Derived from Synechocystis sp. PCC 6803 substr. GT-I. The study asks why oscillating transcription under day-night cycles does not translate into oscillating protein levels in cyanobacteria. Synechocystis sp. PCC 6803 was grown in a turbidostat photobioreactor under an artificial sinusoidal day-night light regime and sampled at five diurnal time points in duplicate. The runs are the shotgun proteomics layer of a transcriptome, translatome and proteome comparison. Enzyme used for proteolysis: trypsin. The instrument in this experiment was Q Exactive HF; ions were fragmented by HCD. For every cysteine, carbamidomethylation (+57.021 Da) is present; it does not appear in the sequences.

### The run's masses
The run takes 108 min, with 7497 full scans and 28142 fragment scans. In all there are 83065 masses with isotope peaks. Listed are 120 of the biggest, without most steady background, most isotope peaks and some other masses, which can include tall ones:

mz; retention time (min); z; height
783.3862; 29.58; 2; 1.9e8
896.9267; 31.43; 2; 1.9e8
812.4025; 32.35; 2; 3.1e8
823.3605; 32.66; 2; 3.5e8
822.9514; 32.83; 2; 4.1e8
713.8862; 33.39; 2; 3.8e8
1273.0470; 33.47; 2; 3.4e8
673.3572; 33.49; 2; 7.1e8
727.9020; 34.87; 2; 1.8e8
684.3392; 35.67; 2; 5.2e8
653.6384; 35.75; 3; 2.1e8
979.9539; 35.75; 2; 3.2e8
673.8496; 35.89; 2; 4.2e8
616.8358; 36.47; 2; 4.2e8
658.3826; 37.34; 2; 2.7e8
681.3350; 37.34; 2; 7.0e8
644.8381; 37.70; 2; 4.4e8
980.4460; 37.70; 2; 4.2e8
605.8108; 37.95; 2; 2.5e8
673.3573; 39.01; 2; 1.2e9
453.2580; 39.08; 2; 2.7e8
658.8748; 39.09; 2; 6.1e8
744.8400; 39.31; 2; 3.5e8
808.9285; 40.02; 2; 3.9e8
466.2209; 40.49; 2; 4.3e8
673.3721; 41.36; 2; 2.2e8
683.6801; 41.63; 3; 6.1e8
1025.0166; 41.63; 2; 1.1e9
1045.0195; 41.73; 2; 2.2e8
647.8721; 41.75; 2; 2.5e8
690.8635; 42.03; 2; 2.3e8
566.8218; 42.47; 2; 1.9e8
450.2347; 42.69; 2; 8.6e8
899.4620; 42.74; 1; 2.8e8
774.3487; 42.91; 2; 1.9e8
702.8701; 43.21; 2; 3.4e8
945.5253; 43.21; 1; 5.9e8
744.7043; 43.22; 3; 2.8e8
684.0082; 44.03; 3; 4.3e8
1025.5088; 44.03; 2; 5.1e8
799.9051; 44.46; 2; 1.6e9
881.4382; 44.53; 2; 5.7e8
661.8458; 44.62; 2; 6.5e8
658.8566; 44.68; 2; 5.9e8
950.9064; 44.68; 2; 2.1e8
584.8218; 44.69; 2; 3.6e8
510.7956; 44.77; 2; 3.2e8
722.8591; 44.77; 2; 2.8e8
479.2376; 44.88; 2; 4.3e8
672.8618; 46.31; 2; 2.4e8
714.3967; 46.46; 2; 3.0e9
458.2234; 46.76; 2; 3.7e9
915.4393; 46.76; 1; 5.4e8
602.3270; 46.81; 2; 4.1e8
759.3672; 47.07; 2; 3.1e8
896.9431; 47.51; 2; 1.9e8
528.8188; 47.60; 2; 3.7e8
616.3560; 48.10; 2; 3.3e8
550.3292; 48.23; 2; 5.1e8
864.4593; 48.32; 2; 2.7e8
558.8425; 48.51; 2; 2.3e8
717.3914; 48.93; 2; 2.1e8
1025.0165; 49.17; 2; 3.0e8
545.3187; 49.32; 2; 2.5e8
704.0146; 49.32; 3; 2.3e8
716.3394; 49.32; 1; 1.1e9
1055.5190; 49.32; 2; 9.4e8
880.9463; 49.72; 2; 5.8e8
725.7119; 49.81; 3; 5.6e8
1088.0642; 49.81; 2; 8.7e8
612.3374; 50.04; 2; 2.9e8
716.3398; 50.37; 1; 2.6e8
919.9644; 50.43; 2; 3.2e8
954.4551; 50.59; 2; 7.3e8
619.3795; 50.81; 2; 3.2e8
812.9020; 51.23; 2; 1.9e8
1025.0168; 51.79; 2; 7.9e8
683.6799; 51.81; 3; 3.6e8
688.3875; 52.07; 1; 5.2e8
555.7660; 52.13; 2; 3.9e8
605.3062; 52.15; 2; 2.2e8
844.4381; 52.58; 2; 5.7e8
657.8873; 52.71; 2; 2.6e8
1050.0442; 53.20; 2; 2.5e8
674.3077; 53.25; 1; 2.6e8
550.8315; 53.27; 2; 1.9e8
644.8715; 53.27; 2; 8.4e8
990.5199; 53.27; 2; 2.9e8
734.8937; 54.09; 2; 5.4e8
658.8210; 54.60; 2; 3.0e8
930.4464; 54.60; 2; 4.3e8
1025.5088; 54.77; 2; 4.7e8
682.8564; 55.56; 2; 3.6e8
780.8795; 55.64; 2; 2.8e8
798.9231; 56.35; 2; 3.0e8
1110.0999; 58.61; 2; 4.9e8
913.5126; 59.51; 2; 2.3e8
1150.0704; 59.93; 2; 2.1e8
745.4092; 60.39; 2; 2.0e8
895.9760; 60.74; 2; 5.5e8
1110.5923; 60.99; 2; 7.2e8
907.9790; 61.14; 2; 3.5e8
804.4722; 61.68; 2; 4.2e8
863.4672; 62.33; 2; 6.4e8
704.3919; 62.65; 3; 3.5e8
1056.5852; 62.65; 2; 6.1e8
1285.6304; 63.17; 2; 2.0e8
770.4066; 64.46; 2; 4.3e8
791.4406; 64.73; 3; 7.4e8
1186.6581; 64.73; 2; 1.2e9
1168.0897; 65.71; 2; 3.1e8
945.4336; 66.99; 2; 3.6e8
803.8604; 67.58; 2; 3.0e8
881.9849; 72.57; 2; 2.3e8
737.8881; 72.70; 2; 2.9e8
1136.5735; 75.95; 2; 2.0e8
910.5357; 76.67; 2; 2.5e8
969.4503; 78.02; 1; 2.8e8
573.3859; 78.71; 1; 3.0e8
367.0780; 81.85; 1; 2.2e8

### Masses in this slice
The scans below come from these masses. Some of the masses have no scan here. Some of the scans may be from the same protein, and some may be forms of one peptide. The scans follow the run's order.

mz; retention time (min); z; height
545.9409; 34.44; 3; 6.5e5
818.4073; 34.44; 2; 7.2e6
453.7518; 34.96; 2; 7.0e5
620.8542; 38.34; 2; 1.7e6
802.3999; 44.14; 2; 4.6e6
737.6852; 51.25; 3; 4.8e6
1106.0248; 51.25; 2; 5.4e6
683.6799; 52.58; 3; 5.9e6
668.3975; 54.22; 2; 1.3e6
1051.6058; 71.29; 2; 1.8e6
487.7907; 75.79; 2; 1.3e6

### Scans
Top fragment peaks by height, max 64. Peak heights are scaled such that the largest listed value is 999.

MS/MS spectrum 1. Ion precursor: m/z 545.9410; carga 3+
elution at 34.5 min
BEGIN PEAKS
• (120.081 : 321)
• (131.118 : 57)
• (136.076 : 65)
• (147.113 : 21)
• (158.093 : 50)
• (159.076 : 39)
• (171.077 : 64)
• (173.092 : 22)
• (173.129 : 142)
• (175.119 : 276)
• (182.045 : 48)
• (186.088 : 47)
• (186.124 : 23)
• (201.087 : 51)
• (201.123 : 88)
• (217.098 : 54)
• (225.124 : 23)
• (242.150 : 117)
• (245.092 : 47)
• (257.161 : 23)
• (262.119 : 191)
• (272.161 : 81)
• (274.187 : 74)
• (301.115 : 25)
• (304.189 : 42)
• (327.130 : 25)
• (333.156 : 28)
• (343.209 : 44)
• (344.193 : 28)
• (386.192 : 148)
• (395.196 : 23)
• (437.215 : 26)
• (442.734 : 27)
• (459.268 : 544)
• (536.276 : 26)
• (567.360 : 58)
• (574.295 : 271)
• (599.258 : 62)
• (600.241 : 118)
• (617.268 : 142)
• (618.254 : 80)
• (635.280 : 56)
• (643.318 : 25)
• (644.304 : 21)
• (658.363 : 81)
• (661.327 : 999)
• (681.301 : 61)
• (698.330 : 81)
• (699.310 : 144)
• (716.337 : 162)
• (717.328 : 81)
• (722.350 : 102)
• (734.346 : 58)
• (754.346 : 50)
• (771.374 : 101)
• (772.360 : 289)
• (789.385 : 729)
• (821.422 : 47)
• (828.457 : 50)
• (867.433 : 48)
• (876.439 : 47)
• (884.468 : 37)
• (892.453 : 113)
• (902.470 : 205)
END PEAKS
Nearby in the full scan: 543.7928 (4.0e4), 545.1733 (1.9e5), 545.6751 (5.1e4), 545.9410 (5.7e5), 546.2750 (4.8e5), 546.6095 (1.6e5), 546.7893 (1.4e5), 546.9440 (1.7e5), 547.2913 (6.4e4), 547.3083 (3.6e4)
Labelled peaks:
175.119,y1 +R
274.187,y2 +V
459.268,y4 +GQ
574.295,y5 +D
661.327,y6 +S
789.385,y7 +Q
395.196,y7²⁺
902.470,y8 +L
262.119,b2 +FN
333.156,b3 +A
635.280,b7
734.346,b8 +V
158.093,y1-NH3
257.161,y2-NH3
643.318,y6-H2O
644.304,y6-NH3
771.374,y7-H2O
772.360,y7-NH3
386.192,y7-H2O²⁺
442.734,y8-H2O²⁺
536.276,y10-NH3²⁺
245.092,b2-NH3
617.268,b7-H2O
618.254,b7-NH3
716.337,b8-H2O
159.076,GT internal
186.088,NA internal
242.150,LQ internal
301.115,DGQ internal
120.081,imm(F)
Leading candidate: FNAGTGSVLQSDGQVR
Est. probability: 99%

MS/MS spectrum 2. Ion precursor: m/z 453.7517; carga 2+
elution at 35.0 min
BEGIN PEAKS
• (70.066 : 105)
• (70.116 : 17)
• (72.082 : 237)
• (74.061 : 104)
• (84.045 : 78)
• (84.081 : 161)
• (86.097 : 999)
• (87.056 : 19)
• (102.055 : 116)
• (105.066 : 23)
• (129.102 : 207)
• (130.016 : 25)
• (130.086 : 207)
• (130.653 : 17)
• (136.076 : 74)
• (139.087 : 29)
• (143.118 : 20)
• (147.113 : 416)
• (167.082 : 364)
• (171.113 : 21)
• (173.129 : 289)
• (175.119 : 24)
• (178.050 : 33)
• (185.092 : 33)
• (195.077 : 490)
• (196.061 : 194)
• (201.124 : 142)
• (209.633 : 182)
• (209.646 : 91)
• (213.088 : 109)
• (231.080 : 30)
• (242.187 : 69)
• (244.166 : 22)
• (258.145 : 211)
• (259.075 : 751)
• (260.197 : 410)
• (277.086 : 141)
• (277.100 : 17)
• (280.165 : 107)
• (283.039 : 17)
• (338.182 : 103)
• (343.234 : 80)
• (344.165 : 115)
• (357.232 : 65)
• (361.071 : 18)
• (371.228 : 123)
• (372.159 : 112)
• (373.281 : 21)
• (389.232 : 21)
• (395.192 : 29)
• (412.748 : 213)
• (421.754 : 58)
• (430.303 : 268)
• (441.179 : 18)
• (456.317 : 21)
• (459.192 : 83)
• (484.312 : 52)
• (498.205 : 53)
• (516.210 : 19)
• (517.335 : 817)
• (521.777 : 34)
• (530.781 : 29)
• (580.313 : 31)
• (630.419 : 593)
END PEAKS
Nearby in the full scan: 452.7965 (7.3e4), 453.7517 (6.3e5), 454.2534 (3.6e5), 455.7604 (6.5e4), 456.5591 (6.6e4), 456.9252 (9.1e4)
Labelled peaks:
147.113,y1 +K
260.197,y2 +L
373.281,y3 +I
430.303,y4 +G
517.335,y5 +S
630.419,y6 +I
389.232,y7²⁺ +M[+15.9949]
277.086,b2 +EM[+15.9949]
129.102,y1-H2O
130.086,y1-NH3
242.187,y2-H2O
357.232,y7-CH4SO²⁺
213.088,b2-CH4SO
259.075,b2-H2O
372.159,b3-H2O
459.192,b4-H2O
516.210,b5-H2O
102.055,a1
421.754,prec-CH4SO²⁺
143.118,GI-CO internal
171.113,GI internal
173.129,IS-CO internal
201.124,IS internal
258.145,ISG internal
371.228,ISGI internal
84.045,imm(E-H2O)
84.081,imm(K-NH3)
86.097,imm(L/I)
Leading candidate: EM[+15.9949]ISGILK
Est. probability: 99%

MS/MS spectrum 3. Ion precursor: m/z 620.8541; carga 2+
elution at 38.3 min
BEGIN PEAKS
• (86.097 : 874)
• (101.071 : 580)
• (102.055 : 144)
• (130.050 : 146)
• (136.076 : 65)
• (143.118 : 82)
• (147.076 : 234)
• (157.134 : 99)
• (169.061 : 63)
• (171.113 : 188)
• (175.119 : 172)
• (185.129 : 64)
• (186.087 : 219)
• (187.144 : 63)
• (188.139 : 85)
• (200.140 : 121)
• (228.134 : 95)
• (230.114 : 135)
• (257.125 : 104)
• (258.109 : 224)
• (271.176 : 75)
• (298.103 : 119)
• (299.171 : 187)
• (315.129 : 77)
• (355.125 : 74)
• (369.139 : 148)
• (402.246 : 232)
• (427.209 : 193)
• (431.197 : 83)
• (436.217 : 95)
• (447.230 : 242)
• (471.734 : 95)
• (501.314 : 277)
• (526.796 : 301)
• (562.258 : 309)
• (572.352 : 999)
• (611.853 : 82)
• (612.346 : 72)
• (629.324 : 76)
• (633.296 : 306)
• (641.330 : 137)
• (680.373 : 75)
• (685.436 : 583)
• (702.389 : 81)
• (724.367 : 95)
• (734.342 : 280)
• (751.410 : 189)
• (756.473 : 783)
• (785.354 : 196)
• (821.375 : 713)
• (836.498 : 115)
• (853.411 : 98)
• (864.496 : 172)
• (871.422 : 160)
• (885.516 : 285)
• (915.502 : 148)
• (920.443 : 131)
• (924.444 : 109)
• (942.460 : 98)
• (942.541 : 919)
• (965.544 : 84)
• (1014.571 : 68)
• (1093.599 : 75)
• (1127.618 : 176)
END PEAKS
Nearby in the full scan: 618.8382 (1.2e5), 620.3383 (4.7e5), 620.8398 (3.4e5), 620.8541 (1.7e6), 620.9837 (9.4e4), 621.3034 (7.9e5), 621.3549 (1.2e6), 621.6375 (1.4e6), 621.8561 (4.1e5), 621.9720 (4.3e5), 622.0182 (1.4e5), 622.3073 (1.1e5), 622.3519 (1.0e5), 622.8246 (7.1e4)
Labelled peaks:
175.119,y1 +R
402.246,y3 +NL
501.314,y4 +V
572.352,y5 +A
685.436,y6 +I
756.473,y7 +A
885.516,y8 +E
942.541,y9 +G
1127.618,y11 +GQ
171.113,b2 +LG
299.171,b3 +Q
526.796,y10-H2O²⁺
143.118,a2
271.176,a3
611.853,prec-H2O²⁺
612.346,prec-NH3²⁺
157.134,AI-CO internal
185.129,AI internal
186.087,GQ internal
200.140,NL-CO internal
228.134,NL internal
258.109,GEA internal
315.129,QGE internal
86.097,imm(L/I)
101.071,imm(Q)
102.055,imm(E)
Leading candidate: LGQGEAIAVNLR
Est. probability: 99%

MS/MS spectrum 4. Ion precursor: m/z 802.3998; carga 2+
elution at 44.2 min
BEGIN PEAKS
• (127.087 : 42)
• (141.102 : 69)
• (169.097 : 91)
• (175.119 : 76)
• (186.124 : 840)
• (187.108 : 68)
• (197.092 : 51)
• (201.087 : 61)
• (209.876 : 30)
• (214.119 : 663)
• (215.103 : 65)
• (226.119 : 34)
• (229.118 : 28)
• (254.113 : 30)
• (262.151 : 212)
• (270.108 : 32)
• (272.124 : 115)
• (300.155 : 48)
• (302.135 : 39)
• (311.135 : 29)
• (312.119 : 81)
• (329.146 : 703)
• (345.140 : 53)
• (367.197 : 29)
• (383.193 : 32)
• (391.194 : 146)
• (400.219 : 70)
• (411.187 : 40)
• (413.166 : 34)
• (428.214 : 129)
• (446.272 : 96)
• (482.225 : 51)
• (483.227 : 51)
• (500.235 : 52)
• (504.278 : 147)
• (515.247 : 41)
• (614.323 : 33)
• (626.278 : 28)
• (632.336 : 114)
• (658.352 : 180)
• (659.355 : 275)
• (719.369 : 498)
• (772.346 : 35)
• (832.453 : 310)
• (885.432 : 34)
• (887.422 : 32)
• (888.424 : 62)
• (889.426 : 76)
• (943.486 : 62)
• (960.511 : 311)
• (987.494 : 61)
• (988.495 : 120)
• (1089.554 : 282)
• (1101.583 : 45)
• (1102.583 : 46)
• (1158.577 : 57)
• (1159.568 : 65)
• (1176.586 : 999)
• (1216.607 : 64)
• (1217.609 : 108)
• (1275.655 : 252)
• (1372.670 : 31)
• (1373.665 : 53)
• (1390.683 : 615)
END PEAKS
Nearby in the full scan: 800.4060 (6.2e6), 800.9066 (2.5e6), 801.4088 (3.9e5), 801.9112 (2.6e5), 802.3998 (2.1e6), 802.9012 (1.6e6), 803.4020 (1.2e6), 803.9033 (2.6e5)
Labelled peaks:
175.119,y1 +R
262.151,y2 +S
391.194,y3 +E
504.278,y4 +L
632.336,y5 +Q
719.369,y6 +S
832.453,y7 +L
960.511,y8 +Q
1089.554,y9 +E
1176.586,y10 +S
1275.655,y11 +V
1390.683,y12 +D
214.119,b2 +NV
329.146,b3 +D
428.214,b4 +V
515.247,b5 +S
772.346,b7 +EQ
885.432,b8 +L
614.323,y5-H2O
943.486,y8-NH3
1158.577,y10-H2O
1159.568,y10-NH3
1372.670,y12-H2O
1373.665,y12-NH3
197.092,b2-NH3
311.135,b3-H2O
312.119,b3-NH3
411.187,b4-NH3
626.278,b6-H2O
186.124,a2
400.219,a4
169.097,VS-H2O internal
187.108,VS internal
215.103,VD internal
302.135,DVS internal
345.140,SEQ internal
Leading candidate: NVDVSEQLSQLESR
Est. probability: 99%

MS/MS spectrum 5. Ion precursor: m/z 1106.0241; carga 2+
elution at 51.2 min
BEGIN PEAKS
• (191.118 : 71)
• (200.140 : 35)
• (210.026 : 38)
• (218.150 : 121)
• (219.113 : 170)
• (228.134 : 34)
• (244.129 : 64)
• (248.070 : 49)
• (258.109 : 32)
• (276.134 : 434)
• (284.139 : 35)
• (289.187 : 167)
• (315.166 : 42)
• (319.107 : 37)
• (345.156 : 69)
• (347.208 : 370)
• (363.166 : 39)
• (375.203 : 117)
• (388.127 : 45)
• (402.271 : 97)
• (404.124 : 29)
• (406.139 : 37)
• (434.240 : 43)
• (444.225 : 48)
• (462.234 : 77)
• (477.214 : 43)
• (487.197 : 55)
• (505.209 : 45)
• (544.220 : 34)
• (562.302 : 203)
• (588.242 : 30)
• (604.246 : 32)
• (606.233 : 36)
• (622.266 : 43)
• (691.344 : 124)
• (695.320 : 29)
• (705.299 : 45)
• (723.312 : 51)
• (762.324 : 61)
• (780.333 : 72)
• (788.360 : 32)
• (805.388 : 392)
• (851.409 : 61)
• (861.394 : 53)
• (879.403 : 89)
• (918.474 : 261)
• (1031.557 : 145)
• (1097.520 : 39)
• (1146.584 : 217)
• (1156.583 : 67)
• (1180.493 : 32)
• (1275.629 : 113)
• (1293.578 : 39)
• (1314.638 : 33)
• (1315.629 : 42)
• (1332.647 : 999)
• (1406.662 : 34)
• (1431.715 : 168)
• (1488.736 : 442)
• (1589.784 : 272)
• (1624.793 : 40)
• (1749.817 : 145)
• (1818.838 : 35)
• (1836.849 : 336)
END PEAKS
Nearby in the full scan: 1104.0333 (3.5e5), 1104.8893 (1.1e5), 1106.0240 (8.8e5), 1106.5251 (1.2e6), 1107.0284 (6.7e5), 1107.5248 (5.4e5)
Labelled peaks:
218.150,y2 +AK
289.187,y3 +A
402.271,y4 +L
562.302,y5 +C
691.344,y6 +E
805.388,y7 +N
918.474,y8 +I
1031.557,y9 +I
1146.584,y10 +D
1275.629,y11 +E
1332.647,y12 +G
1431.715,y13 +V
1488.736,y14 +G
1589.784,y15 +T
1749.817,y16 +C
1836.849,y17 +S
219.113,b2 +FA
276.134,b3 +G
375.203,b4 +V
462.234,b5 +S
622.266,b6 +C
723.312,b7 +T
780.333,b8 +G
879.403,b9 +V
1180.493,b12 +GED
1293.578,b13 +I
1406.662,b14 +I
200.140,y2-H2O
788.360,y7-NH3
1314.638,y12-H2O
1315.629,y12-NH3
1818.838,y17-H2O
444.225,b5-H2O
705.299,b7-H2O
762.324,b8-H2O
861.394,b9-H2O
191.118,a2
347.208,a4
434.240,a5
695.320,a7
851.409,a9
1097.520,prec-NH3²⁺
228.134,IN internal
244.129,GVS internal
248.070,SC internal
315.166,AGVS internal
319.107,CTG internal
404.124,NEC internal
406.139,SCTG internal
Leading candidate: FAGVSCTGVGEDIINECLAAK
Est. probability: 99%

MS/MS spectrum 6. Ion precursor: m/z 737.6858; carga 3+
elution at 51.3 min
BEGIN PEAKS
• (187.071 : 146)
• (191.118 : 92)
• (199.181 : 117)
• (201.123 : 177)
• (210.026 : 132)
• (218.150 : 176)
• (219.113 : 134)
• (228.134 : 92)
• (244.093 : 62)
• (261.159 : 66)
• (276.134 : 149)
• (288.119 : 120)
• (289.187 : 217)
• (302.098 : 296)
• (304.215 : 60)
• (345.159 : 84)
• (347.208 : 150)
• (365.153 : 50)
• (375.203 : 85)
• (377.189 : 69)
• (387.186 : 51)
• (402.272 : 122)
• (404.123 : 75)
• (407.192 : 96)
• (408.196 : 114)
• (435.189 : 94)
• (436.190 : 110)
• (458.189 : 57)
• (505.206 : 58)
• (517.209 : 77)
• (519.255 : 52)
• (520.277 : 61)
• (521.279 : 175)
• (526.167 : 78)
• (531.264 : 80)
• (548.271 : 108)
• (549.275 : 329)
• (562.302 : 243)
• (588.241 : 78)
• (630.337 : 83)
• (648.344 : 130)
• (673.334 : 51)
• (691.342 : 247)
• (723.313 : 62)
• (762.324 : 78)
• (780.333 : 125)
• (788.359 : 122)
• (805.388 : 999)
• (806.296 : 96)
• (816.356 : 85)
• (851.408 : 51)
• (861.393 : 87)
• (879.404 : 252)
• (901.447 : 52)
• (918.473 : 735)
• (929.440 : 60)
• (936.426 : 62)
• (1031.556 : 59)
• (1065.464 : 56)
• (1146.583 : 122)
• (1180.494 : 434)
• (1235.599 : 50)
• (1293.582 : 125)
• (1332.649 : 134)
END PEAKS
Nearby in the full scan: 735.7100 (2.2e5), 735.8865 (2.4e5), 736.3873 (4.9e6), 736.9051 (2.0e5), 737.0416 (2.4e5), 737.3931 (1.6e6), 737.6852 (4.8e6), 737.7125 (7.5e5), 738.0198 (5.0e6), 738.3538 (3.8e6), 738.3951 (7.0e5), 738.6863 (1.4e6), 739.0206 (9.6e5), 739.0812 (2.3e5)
Same neutral mass as scan 5, at another charge and at about the same time. Recurring here: that scan's y4, y5, y6, y7, y8, y9, y10 and y12.
Labelled peaks:
218.150,y2 +AK
289.187,y3 +A
402.272,y4 +L
562.302,y5 +C
691.342,y6 +E
805.388,y7 +N
918.473,y8 +I
1031.556,y9 +I
1146.583,y10 +D
1332.649,y12 +GE
219.113,b2 +FA
276.134,b3 +G
375.203,b4 +V
723.313,b7 +SCT
780.333,b8 +G
879.404,b9 +V
936.426,b10 +G
1065.464,b11 +E
1180.494,b12 +D
1293.582,b13 +I
201.123,y2-NH3
673.334,y6-H2O
788.359,y7-NH3
901.447,y8-NH3
762.324,b8-H2O
861.393,b9-H2O
191.118,a2
347.208,a4
851.408,a9
187.071,GE internal
228.134,IN internal
244.093,NE internal
302.098,GED internal
345.159,CLA internal
404.123,NEC internal
517.209,INEC internal
Leading candidate: FAGVSCTGVGEDIINECLAAK
Est. probability: 99%

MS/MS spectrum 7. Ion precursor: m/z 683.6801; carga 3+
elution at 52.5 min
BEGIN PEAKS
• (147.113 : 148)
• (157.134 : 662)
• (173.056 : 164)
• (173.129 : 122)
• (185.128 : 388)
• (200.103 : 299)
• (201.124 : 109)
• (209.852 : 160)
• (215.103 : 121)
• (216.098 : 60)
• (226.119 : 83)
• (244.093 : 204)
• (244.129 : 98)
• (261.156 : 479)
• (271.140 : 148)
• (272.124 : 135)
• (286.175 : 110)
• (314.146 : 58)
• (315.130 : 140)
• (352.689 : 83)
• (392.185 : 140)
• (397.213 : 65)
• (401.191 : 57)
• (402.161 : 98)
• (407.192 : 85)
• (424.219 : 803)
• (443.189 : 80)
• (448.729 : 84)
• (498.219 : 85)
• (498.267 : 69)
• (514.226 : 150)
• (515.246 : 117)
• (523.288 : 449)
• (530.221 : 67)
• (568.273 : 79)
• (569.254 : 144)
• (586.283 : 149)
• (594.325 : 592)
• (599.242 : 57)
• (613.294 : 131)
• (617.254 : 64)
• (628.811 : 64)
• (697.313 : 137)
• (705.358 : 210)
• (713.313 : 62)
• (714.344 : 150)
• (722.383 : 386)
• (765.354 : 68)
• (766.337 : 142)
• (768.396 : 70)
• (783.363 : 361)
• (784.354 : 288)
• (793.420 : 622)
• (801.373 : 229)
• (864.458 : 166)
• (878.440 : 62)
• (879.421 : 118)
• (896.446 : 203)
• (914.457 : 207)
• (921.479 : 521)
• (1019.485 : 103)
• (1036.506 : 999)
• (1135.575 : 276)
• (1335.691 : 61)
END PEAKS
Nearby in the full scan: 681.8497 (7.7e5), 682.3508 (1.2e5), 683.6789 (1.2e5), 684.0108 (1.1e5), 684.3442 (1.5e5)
Labelled peaks: none made
Leading candidate: not identified

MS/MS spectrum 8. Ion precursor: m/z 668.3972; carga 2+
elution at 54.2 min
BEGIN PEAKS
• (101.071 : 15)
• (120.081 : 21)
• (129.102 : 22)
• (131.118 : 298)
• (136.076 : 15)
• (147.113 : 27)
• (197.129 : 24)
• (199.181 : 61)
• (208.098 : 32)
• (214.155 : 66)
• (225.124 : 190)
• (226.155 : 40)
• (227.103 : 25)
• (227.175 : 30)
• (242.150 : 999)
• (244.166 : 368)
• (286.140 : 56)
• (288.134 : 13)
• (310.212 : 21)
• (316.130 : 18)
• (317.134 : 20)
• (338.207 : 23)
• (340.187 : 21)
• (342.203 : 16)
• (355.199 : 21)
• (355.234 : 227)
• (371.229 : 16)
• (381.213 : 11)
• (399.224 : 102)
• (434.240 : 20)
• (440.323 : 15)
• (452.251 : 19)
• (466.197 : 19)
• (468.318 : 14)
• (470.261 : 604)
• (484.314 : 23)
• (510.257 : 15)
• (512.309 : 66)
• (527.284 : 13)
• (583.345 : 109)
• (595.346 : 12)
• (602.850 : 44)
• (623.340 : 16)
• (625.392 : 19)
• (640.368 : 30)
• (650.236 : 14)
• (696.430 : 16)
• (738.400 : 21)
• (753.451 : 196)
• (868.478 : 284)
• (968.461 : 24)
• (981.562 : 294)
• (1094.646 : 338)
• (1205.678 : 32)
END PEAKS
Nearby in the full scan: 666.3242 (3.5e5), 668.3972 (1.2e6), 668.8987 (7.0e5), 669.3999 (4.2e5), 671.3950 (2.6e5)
Labelled peaks:
147.113,y1 +K
244.166,y2 +P
470.261,y4 +PE
696.430,y6 +II
868.478,y8 +DG
981.562,y9 +I
1094.646,y10 +I
242.150,b2 +LQ
355.234,b3 +I
468.318,b4 +I
583.345,b5 +D
640.368,b6 +G
753.451,b7 +I
129.102,y1-H2O
226.155,y2-H2O
355.199,y3-H2O
452.251,y4-H2O
1205.678,y11-NH3
602.850,y11-H2O²⁺
225.124,b2-NH3
338.207,b3-NH3
623.340,b6-NH3
214.155,a2
440.323,a4
199.181,II-CO internal
227.103,PE internal
227.175,II internal
286.140,IDG internal
340.187,IPE internal
342.203,IID internal
399.224,IIDG internal
101.071,imm(Q)
Leading candidate: LQIIDGIIPEPK
Est. probability: 99%

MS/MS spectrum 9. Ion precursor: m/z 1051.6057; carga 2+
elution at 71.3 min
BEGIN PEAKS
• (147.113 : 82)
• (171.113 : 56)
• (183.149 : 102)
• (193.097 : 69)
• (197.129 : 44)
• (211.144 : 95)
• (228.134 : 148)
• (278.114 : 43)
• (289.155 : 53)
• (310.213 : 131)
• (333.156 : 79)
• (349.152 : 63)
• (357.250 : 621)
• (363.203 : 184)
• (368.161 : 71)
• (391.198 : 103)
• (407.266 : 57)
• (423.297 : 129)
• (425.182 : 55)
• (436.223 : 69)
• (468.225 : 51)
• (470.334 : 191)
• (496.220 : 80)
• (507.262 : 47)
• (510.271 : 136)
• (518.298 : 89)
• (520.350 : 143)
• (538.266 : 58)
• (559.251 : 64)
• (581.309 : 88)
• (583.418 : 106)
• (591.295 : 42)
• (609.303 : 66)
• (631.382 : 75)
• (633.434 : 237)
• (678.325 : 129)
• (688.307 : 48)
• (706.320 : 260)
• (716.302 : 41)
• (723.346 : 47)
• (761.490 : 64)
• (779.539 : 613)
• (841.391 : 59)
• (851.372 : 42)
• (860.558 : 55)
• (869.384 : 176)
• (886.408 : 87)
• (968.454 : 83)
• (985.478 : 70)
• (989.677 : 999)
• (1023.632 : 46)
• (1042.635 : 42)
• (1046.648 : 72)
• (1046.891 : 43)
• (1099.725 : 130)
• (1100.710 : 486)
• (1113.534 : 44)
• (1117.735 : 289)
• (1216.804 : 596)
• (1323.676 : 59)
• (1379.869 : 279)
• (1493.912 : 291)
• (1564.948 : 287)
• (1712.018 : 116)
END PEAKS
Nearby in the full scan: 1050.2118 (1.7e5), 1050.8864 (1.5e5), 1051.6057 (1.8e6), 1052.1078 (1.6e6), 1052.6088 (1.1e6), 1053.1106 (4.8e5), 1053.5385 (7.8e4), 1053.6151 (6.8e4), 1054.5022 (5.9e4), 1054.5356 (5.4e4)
Labelled peaks:
147.113,y1 +K
357.250,y3 +PI
470.334,y4 +L
583.418,y5 +L
779.539,y7 +PV
989.677,y9 +PI
1117.735,y10 +Q
1216.804,y11 +V
1379.869,y12 +Y
1493.912,y13 +N
1564.948,y14 +A
1712.018,y15 +F
171.113,b2 +GL
228.134,b3 +G
391.198,b4 +Y
538.266,b5 +F
609.303,b6 +A
723.346,b7 +N
886.408,b8 +Y
985.478,b9 +V
1113.534,b10 +Q
1323.676,b12 +PI
1100.710,y10-NH3
591.295,b6-H2O
706.320,b7-NH3
869.384,b8-NH3
968.454,b9-NH3
363.203,a4
510.271,a5
581.309,a6
183.149,PI-CO internal
197.129,PV internal
211.144,PI internal
278.114,NY internal
310.213,IPV internal
333.156,FAN internal
349.152,ANY internal
368.161,GYF internal
407.266,PIPV internal
423.297,IPVL internal
496.220,YFAN internal
520.350,PIPVL internal
633.434,PIPVLL internal
Leading candidate: GLGYFANYVQPIPVLLPIK
Est. probability: 99%

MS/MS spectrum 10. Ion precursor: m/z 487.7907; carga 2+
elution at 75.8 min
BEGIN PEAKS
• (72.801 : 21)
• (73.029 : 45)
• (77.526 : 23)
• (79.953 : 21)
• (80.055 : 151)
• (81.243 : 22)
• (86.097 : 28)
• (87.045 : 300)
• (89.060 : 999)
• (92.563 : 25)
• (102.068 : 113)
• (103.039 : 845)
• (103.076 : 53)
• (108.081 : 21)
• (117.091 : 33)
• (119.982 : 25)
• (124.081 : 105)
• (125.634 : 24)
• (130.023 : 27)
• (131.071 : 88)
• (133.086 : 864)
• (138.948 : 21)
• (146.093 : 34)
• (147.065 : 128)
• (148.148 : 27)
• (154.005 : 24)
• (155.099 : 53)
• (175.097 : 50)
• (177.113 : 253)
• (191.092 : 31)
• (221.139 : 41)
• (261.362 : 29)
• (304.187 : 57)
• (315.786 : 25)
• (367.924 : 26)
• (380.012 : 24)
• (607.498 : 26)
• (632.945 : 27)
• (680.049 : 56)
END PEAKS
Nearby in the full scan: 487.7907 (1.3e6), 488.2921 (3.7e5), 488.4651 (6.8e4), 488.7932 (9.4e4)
Labelled peaks: none made
Leading candidate: not identified

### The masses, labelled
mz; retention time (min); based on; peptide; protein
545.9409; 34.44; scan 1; FNAGTGSVLQSDGQVR; sll0422
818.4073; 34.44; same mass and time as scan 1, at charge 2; FNAGTGSVLQSDGQVR; sll0422
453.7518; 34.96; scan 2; EM[+15.9949]ISGILK; CheY subfamily (P73006)
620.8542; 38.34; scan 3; LGQGEAIAVNLR; accA
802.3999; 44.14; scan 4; NVDVSEQLSQLESR; accA
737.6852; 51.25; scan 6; FAGVSCTGVGEDIINECLAAK; sll0422
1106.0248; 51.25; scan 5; FAGVSCTGVGEDIINECLAAK; sll0422
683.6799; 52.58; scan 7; unknown; -
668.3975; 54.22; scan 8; LQIIDGIIPEPK; accA
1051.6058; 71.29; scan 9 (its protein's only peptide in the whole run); GLGYFANYVQPIPVLLPIK; atpB (rests on one peptide)
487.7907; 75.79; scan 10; unknown; -

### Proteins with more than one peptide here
- Scans 1, 5 and 6: 2 peptides of Isoaspartyl peptidase/L-asparaginase (sll0422, P74383). These scans cover residues 61-76 and 216-236 of its 329 residues.
- Scans 3, 4 and 8: 3 peptides of Acetyl-coenzyme A carboxylase carboxyl transferase subunit alpha (accA, P74638). These scans cover residues 35-48, 177-188 and 263-274 of its 326 residues.